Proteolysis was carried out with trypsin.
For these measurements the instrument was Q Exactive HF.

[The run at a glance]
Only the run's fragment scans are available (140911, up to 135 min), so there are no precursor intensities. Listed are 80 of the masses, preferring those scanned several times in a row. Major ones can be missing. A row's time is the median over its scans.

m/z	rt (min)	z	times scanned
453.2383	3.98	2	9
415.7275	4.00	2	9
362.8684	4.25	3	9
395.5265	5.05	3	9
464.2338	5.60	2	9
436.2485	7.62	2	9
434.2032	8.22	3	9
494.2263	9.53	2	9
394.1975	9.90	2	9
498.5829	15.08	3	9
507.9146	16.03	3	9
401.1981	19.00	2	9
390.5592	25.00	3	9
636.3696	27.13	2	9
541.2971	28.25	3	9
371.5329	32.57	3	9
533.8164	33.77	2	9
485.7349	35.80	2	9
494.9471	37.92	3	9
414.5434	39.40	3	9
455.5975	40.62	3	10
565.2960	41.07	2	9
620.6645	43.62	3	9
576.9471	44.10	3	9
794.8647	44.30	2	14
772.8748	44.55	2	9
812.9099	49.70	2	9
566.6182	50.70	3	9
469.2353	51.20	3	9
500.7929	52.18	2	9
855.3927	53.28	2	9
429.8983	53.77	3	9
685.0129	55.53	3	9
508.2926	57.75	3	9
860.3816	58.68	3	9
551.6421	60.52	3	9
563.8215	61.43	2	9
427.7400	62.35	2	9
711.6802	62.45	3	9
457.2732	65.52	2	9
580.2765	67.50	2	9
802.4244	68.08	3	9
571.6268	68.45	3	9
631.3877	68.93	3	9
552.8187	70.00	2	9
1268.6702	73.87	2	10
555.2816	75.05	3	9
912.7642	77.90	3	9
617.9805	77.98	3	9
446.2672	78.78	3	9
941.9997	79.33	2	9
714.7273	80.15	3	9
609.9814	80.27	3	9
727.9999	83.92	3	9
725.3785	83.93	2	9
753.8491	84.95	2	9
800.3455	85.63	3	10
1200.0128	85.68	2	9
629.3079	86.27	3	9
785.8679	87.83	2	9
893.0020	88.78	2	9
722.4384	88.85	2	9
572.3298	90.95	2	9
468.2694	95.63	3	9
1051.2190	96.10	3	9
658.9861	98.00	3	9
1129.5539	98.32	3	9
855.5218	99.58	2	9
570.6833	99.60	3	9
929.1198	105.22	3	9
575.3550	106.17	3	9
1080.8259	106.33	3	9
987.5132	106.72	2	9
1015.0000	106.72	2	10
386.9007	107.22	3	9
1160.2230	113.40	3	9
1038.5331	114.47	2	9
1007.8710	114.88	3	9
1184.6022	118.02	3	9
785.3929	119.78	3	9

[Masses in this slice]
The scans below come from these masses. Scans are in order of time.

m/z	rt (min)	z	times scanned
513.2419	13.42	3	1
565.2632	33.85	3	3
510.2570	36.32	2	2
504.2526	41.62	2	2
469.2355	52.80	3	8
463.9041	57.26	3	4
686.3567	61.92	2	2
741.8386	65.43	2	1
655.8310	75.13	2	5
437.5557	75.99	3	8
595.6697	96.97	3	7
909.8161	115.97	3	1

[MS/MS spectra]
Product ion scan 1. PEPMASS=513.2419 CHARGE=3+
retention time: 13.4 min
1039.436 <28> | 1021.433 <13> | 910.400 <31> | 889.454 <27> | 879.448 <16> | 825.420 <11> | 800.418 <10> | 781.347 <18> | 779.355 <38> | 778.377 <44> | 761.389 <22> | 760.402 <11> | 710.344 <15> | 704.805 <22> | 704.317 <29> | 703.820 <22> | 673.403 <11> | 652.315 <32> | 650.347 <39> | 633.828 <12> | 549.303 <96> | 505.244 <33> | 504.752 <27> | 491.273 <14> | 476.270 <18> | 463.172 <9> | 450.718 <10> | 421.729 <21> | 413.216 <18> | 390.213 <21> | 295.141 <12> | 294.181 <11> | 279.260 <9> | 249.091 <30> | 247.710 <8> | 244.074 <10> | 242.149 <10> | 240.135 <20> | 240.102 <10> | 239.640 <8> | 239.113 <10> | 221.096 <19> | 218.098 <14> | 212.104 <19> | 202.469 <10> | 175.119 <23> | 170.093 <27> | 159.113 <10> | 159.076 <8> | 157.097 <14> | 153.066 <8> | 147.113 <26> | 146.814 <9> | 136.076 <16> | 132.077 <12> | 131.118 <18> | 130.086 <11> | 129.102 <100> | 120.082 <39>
What each peak is:
175.119 → y1
390.213 → y3
505.244 → y4
652.315 → y5
781.347 → y6
910.400 → y7
1039.436 → y8
242.149 → b2
1021.433 → y8-H2O
703.820 → y11-H2O²⁺
704.317 → y11-NH3²⁺
120.082 → Imm-F
Match: IQEKEEEFDNTR
Est. probability: 0.98
Lower-ranked matches: none found

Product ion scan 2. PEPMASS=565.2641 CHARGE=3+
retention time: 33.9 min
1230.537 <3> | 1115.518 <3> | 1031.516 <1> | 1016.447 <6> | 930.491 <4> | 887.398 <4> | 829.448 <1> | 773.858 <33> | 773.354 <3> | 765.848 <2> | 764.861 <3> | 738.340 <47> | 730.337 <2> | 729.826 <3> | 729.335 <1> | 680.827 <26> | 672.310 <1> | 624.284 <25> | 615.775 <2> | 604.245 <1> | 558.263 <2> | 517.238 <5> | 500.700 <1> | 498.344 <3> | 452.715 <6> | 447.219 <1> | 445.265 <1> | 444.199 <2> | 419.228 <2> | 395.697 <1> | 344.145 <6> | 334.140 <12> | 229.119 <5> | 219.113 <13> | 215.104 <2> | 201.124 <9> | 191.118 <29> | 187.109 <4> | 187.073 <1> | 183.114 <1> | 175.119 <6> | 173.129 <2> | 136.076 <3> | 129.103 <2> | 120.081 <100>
What each peak is:
175.119 → y1
445.265 → y3
395.697 → y6²⁺
452.715 → y7²⁺
517.238 → y8²⁺
624.284 → y10²⁺
680.827 → y11²⁺
738.340 → y12²⁺
773.858 → y13²⁺
219.113 → b2
334.140 → b3
447.219 → b4
773.354 → y6-NH3
887.398 → y7-NH3
444.199 → y7-NH3²⁺
1016.447 → y8-NH3
1115.518 → y9-NH3
558.263 → y9-NH3²⁺
1230.537 → y10-NH3
615.775 → y10-NH3²⁺
672.310 → y11-NH3²⁺
729.335 → y12-H2O²⁺
729.826 → y12-NH3²⁺
191.118 → a2
419.228 → a4
187.073 → int. AD
187.109 → int. DV-CO
201.124 → int. DI-CO
215.104 → int. DV
229.119 → int. DI
344.145 → int. DID
120.081 → Imm-F
Match: FADIDVENSEENRR
Est. probability: 0.99
Lower-ranked matches: none found

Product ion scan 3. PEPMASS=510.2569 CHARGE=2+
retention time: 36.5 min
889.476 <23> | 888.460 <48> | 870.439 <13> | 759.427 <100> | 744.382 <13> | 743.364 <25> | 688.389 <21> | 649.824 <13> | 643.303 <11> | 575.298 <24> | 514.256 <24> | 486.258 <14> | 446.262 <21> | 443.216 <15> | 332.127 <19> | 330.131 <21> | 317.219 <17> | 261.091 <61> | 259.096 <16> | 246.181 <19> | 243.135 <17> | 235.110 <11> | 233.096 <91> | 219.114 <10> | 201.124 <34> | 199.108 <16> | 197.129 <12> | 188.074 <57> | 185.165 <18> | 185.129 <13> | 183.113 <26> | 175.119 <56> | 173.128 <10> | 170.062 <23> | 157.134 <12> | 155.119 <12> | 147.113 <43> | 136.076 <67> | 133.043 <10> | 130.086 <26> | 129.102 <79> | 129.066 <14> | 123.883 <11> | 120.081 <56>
What each peak is: none made
Match: not identified

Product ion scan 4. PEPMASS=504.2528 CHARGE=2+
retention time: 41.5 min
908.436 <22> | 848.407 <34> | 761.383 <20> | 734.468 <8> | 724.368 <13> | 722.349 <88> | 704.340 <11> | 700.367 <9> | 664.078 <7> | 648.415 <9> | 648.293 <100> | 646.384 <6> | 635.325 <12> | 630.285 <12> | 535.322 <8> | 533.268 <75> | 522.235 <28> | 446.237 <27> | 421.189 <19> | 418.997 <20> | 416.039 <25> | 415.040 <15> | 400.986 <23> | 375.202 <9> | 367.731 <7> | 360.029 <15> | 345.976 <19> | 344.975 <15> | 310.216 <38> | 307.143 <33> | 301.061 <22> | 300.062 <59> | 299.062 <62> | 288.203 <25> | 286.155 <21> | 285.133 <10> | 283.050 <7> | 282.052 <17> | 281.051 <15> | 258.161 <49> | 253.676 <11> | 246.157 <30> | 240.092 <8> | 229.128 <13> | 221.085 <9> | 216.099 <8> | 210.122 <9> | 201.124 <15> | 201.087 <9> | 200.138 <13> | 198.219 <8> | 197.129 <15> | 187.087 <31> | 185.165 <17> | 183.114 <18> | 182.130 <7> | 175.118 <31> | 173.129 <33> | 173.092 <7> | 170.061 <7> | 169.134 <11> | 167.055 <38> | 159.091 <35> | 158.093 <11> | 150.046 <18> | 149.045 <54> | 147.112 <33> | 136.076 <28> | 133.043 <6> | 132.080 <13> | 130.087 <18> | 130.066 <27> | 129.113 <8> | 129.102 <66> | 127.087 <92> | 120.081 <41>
What each peak is:
147.112 → y1
307.143 → y2
421.189 → y3
522.235 → y4
635.325 → y5
722.349 → y6
908.436 → y7
286.155 → b2
129.102 → y1-H2O
130.087 → y1-NH3
704.340 → y6-H2O
258.161 → a2
133.043 → Imm-C(cam)
159.091 → Imm-W
Match: VWSLTNC[+57.0215]K
Est. probability: 0.99
Lower-ranked matches: none found

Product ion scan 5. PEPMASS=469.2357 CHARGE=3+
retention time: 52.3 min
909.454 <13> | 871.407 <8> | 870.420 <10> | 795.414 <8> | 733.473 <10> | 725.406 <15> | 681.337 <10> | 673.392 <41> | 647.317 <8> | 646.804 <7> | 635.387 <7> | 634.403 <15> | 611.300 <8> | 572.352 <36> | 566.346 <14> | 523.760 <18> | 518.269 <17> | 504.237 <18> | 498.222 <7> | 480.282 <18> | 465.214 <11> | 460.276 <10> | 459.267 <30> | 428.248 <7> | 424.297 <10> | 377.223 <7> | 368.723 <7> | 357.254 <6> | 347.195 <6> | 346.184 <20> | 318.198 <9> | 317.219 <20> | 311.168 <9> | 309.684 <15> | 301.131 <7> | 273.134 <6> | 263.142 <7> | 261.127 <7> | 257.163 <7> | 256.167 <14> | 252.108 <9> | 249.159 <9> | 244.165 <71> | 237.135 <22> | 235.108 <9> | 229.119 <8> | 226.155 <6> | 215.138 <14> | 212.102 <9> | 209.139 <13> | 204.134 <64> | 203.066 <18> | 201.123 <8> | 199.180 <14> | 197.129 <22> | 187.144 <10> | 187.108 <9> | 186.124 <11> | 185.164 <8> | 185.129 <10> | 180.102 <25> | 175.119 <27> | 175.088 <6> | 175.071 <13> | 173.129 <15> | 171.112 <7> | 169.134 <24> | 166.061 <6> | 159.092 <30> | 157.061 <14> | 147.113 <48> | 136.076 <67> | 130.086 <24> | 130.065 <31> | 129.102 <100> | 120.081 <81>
What each peak is:
147.113 → y1
204.134 → y2
317.219 → y3
480.282 → y4
795.414 → y6
909.454 → y7
523.760 → y8²⁺
646.804 → y10²⁺
261.127 → b2
611.300 → b5
129.102 → y1-H2O
130.086 → y1-NH3
186.124 → y2-H2O
187.108 → y2-NH3
197.129 → b2-CH4SO
136.076 → Imm-Y
159.092 → Imm-W
Match: LM[+15.9949]VHNWEYLGK
Est. probability: 0.99
Lower-ranked matches: none found

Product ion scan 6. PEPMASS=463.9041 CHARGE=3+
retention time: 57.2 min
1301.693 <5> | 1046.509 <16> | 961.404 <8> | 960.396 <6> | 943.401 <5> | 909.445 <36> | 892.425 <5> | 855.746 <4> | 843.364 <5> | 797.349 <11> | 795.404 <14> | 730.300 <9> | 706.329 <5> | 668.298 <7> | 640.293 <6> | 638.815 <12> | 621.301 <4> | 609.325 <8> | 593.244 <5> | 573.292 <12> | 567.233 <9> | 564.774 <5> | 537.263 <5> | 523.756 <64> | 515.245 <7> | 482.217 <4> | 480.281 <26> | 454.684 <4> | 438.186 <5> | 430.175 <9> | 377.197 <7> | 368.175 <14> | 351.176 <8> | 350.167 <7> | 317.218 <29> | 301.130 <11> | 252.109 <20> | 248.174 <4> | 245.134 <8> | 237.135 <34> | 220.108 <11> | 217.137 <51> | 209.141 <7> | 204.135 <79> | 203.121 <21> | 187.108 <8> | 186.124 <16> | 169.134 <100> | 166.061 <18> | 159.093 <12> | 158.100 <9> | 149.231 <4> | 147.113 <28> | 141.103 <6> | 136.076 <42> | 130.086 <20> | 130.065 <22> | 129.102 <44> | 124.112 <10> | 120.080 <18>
Relative to scan 5, the neutral mass is about 15.99 Da lighter. The peaks in common include scan 5's y1, y2, y3, y4, y6, y7 and y8²⁺. Moved by the same mass, divided by the ion's charge: that scan's b2 to 245.134, y10²⁺ to 638.815.
What each peak is:
147.113 → y1
204.135 → y2
317.218 → y3
480.281 → y4
609.325 → y5
795.404 → y6
909.445 → y7
1046.509 → y8
523.756 → y8²⁺
573.292 → y9²⁺
638.815 → y10²⁺
245.134 → b2
129.102 → y1-H2O
130.086 → y1-NH3
186.124 → y2-H2O
187.108 → y2-NH3
515.245 → y8-NH3²⁺
564.774 → y9-NH3²⁺
892.425 → b7-H2O
217.137 → a2
209.141 → int. VH-CO
237.135 → int. VH
252.109 → int. HN
301.130 → int. NW
351.176 → int. VHN
368.175 → int. MVH
430.175 → int. NWE
438.186 → int. HNW
482.217 → int. MVHN
567.233 → int. HNWE
136.076 → Imm-Y
159.093 → Imm-W
Match: LMVHNWEYLGK
Est. probability: 0.99
Lower-ranked matches: none found

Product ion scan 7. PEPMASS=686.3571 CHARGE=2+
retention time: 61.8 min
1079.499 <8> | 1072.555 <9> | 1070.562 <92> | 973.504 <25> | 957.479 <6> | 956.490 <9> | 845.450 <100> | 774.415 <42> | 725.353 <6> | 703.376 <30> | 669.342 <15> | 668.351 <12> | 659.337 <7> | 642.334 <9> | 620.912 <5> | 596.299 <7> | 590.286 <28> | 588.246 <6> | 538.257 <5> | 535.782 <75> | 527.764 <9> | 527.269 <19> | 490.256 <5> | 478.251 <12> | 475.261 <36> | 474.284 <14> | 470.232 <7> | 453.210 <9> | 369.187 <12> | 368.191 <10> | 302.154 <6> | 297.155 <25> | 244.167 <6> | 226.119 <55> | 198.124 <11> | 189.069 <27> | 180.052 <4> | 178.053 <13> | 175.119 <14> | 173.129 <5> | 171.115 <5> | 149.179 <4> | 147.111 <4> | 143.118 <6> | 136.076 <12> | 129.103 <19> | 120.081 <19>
What each peak is:
175.119 → y1
475.261 → y4
590.286 → y5
703.376 → y6
774.415 → y7
845.450 → y8
973.504 → y9
1070.562 → y10
535.782 → y10²⁺
189.069 → b2
302.154 → b3
527.269 → b5
669.342 → b7
956.490 → y9-NH3
478.251 → y9-H2O²⁺
198.124 → int. PQ-CO
226.119 → int. PQ
297.155 → int. PQA
368.191 → int. PQAA
Match: MGIPQAAIDSVNR
Est. probability: 0.99
Lower-ranked matches: none found

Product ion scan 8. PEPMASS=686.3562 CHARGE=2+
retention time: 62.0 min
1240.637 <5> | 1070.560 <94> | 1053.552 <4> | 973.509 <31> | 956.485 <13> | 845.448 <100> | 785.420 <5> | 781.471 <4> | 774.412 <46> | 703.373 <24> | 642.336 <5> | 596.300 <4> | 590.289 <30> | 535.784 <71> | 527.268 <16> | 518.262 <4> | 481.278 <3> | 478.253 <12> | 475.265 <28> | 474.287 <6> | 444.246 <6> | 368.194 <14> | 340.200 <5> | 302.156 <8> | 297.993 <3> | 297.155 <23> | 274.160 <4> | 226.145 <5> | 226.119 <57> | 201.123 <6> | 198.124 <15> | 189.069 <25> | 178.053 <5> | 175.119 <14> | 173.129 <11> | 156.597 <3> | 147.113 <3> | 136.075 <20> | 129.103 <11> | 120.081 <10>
Same precursor as scan 7 and at about the same time. Recurring here: scan 7's y4, y5, y6, y7, y8, y9, y10 and y10²⁺.
What each peak is:
175.119 → y1
475.265 → y4
590.289 → y5
703.373 → y6
774.412 → y7
845.448 → y8
973.509 → y9
1070.560 → y10
535.784 → y10²⁺
189.069 → b2
302.156 → b3
527.268 → b5
956.485 → y9-NH3
478.253 → y9-H2O²⁺
274.160 → a3
198.124 → int. PQ-CO
226.119 → int. PQ
297.155 → int. PQA
368.194 → int. PQAA
481.278 → int. PQAAI
Match: MGIPQAAIDSVNR
Est. probability: 0.99
Lower-ranked matches: none found

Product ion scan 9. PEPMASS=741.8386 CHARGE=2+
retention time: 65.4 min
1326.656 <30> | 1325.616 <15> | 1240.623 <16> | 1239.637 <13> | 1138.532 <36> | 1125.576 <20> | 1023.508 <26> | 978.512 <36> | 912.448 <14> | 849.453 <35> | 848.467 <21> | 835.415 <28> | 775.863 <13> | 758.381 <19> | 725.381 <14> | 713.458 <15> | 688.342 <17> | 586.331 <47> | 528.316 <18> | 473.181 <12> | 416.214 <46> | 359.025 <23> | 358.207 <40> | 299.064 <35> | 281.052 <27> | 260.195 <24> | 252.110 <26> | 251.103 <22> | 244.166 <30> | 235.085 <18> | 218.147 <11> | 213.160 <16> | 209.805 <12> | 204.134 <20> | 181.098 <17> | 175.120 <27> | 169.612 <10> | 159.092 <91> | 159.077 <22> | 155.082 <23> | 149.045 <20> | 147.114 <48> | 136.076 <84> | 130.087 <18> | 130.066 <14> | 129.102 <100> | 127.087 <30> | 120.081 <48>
What each peak is:
147.114 → y1
244.166 → y2
358.207 → y3
528.316 → y5
688.342 → y6
835.415 → y7
1023.508 → y9
1138.532 → y10
159.077 → b2
129.102 → y1-H2O
130.087 → y1-NH3
120.081 → Imm-F
159.092 → Imm-W
Match: ASWDSTFC[+57.0215]AVNPK
Est. probability: 0.99
Lower-ranked matches: none found

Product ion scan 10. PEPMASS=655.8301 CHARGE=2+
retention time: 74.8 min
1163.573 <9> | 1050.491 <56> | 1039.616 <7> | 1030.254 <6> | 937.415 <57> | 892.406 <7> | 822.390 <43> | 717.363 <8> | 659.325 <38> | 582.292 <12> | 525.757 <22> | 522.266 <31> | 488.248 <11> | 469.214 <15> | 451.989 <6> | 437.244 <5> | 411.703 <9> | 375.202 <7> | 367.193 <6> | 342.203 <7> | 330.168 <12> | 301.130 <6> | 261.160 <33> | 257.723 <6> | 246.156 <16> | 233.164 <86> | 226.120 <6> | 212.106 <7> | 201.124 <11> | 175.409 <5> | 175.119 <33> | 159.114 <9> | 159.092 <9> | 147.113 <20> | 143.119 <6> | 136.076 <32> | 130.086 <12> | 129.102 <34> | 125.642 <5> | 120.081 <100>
What each peak is:
175.119 → y1
246.156 → y2
375.202 → y3
522.266 → y4
659.325 → y5
330.168 → y5²⁺
822.390 → y6
411.703 → y6²⁺
937.415 → y7
469.214 → y7²⁺
1050.491 → y8
525.757 → y8²⁺
1163.573 → y9
582.292 → y9²⁺
261.160 → b2
233.164 → a2
301.130 → int. YH
342.203 → int. IID
120.081 → Imm-F
136.076 → Imm-Y
Match: FIIDYHFEAR
Est. probability: 0.99
Lower-ranked matches: none found

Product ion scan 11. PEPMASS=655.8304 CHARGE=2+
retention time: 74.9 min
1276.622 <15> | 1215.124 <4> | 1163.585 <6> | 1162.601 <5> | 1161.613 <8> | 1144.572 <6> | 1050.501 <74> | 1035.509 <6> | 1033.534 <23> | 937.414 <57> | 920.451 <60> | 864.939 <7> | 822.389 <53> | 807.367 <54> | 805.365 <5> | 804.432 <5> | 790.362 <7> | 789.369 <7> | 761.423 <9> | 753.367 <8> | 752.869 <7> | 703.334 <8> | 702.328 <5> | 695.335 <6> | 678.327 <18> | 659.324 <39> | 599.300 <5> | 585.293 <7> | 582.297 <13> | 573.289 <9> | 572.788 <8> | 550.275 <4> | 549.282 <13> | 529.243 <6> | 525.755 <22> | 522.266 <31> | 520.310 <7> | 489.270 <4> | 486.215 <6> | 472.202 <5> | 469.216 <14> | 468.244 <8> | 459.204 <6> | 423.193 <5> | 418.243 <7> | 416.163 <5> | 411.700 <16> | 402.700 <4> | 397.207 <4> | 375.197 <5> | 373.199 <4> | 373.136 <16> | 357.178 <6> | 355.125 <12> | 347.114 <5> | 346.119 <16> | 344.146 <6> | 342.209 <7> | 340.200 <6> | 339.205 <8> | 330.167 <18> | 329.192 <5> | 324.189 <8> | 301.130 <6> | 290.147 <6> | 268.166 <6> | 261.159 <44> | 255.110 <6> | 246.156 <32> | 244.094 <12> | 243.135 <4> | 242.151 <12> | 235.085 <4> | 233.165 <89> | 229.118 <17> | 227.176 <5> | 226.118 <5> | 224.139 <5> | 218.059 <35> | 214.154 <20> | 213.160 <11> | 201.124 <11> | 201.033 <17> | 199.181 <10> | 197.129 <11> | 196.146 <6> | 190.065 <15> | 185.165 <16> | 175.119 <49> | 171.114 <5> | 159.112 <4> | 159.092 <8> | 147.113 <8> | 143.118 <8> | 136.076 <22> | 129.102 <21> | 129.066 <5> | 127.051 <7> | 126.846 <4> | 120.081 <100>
The same precursor as scan 10 and at about the same time. Shared peaks include scan 10's y6, y6²⁺, y7, y7²⁺, y8, y8²⁺, y9 and y9²⁺.
What each peak is:
175.119 → y1
246.156 → y2
375.197 → y3
522.266 → y4
659.324 → y5
330.167 → y5²⁺
822.389 → y6
411.700 → y6²⁺
937.414 → y7
469.216 → y7²⁺
1050.501 → y8
525.755 → y8²⁺
1163.585 → y9
582.297 → y9²⁺
261.159 → b2
489.270 → b4
805.365 → y6-NH3
402.700 → y6-H2O²⁺
573.289 → y9-H2O²⁺
233.165 → a2
199.181 → int. II-CO
201.124 → int. ID-CO
227.176 → int. II
229.118 → int. ID
301.130 → int. YH
529.243 → int. IDYH
120.081 → Imm-F
136.076 → Imm-Y
Match: FIIDYHFEAR
Est. probability: 0.99
Lower-ranked matches: none found

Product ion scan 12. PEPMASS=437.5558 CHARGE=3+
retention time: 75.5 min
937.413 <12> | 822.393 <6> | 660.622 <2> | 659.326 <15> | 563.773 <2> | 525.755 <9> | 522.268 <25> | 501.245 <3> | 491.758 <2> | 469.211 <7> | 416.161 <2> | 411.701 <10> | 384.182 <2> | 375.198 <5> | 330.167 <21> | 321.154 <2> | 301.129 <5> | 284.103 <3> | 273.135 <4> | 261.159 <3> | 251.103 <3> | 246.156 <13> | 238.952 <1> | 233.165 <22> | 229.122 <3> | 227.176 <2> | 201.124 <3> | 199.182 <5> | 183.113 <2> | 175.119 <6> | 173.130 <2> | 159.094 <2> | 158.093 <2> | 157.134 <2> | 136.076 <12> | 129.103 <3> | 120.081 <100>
The same neutral mass as scan 10, in a different charge state. Recurring here: that scan's y4, y5, y5²⁺, y6, y6²⁺, y7, y7²⁺ and y8²⁺.
What each peak is:
175.119 → y1
246.156 → y2
375.198 → y3
522.268 → y4
659.326 → y5
330.167 → y5²⁺
822.393 → y6
411.701 → y6²⁺
937.413 → y7
469.211 → y7²⁺
525.755 → y8²⁺
261.159 → b2
158.093 → y1-NH3
233.165 → a2
199.182 → int. II-CO
227.176 → int. II
273.135 → int. YH-CO
301.129 → int. YH
120.081 → Imm-F
136.076 → Imm-Y
Match: FIIDYHFEAR
Est. probability: 0.99
Lower-ranked matches: none found

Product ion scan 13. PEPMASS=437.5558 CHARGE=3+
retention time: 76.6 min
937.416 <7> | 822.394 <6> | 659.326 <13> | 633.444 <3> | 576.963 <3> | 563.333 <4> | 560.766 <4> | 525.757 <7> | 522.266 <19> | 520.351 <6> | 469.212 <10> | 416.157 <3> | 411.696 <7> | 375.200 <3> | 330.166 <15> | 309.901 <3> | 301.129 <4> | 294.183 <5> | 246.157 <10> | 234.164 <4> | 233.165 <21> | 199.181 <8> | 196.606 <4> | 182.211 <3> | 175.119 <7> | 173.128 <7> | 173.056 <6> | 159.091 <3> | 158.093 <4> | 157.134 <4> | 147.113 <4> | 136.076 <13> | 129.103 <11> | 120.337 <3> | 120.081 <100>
The same precursor as scan 12. Shared peaks include that scan's y4, y5, y5²⁺, y6, y6²⁺, y7, y7²⁺ and y8²⁺.
What each peak is:
175.119 → y1
246.157 → y2
375.200 → y3
522.266 → y4
659.326 → y5
330.166 → y5²⁺
822.394 → y6
411.696 → y6²⁺
937.416 → y7
469.212 → y7²⁺
525.757 → y8²⁺
158.093 → y1-NH3
233.165 → a2
301.129 → int. YH
416.157 → int. DYH
120.081 → Imm-F
136.076 → Imm-Y
Match: FIIDYHFEAR
Est. probability: 0.99
Lower-ranked matches: none found

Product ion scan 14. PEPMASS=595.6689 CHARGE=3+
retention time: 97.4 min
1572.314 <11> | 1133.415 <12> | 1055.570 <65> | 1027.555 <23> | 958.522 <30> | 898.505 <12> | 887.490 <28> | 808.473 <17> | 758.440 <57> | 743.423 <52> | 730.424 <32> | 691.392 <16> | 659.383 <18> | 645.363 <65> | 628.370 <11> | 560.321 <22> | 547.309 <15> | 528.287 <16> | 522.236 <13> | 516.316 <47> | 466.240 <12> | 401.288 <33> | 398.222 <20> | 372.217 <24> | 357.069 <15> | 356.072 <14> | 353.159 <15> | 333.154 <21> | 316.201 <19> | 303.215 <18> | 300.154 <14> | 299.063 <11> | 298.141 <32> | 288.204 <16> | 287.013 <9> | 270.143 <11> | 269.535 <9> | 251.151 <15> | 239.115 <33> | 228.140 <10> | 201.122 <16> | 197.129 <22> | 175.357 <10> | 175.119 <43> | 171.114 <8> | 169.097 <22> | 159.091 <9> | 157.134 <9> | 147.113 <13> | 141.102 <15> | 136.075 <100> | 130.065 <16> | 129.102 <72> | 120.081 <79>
What each peak is:
175.119 → y1
288.204 → y2
401.288 → y3
516.316 → y4
645.363 → y5
758.440 → y6
887.490 → y7
958.522 → y8
1055.570 → y9
528.287 → y9²⁺
560.321 → b5
659.383 → b6
730.424 → b7
898.505 → b9
1027.555 → b10
141.102 → int. AP-CO
169.097 → int. AP
171.114 → int. VA
298.141 → int. PAE
333.154 → int. GFQ
120.081 → Imm-F
Match: VKGFQVAPAELEDLLR
Est. probability: 0.98
Lower-ranked matches: none found

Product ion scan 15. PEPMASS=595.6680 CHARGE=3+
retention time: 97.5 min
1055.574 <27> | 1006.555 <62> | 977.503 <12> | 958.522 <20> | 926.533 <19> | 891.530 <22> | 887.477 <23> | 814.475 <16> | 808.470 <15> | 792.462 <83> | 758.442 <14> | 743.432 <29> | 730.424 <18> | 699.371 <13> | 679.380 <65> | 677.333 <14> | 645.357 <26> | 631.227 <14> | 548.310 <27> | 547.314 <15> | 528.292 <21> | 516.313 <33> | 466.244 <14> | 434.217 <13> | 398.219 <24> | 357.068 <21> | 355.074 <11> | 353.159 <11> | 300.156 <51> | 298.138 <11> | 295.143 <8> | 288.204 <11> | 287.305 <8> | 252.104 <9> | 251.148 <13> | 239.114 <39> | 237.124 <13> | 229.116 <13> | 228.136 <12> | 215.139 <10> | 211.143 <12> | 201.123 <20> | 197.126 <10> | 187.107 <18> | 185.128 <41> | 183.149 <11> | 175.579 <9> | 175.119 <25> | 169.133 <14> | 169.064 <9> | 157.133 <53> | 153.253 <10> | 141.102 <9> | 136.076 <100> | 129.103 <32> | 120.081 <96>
The same precursor as scan 14 and at about the same time. The peaks in common include that scan's y2, y4, y5, y6, y7, y8, y9 and y9²⁺.
What each peak is:
175.119 → y1
288.204 → y2
516.313 → y4
645.357 → y5
758.442 → y6
887.477 → y7
958.522 → y8
1055.574 → y9
528.292 → y9²⁺
730.424 → b7
211.143 → b2-NH3
298.138 → int. PAE
120.081 → Imm-F
Match: VKGFQVAPAELEDLLR
Est. probability: 0.99
Lower-ranked matches: none found

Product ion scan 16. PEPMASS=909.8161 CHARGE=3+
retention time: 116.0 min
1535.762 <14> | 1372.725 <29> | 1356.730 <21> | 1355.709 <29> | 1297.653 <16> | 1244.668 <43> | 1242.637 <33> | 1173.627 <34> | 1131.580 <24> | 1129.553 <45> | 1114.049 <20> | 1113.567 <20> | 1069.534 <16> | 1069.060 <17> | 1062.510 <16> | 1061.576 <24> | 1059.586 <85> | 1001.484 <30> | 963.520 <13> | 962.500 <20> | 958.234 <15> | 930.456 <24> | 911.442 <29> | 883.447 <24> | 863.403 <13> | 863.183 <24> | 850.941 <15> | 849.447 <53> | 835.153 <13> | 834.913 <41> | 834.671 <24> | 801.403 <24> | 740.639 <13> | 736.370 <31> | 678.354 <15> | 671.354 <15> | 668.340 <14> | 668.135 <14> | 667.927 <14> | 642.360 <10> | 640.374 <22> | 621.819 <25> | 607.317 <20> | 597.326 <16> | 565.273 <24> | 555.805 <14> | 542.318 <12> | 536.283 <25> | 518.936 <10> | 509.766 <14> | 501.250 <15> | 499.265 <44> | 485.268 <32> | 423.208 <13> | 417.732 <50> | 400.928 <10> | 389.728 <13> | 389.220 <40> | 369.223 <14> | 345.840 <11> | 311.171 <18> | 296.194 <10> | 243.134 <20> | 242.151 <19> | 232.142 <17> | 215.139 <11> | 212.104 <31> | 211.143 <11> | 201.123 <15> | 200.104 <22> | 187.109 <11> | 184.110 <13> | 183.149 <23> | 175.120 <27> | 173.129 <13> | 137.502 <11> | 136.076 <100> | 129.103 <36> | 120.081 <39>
What each peak is:
389.220 → y4
536.283 → y5
607.317 → y6
736.370 → y7
849.447 → y8
1059.586 → y10
1173.627 → y11
1244.668 → y12
1372.725 → y13
801.403 → b9
930.456 → b10
1001.484 → b11
501.250 → b11²⁺
1129.553 → b12
565.273 → b12²⁺
1242.637 → b13
621.819 → b13²⁺
1355.709 → b14
678.354 → b14²⁺
883.447 → b18²⁺
129.103 → y1-H2O
201.123 → y2-NH3
120.081 → b3-H2O²⁺
Match: AKGGSTGELEAQLLQANPILEAFGNAK
Est. probability: 0.99
Lower-ranked matches: none found

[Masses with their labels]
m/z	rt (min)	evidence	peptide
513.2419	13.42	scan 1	IQEKEEEFDNTR
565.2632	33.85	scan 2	FADIDVENSEENRR
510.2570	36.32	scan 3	unknown
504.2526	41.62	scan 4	VWSLTNC[+57.0215]K
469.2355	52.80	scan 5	LM[+15.9949]VHNWEYLGK
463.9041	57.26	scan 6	LMVHNWEYLGK
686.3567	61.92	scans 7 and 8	MGIPQAAIDSVNR
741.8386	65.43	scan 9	ASWDSTFC[+57.0215]AVNPK
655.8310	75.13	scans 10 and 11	FIIDYHFEAR
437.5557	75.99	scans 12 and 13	FIIDYHFEAR
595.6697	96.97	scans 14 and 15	VKGFQVAPAELEDLLR
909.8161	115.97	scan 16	AKGGSTGELEAQLLQANPILEAFGNAK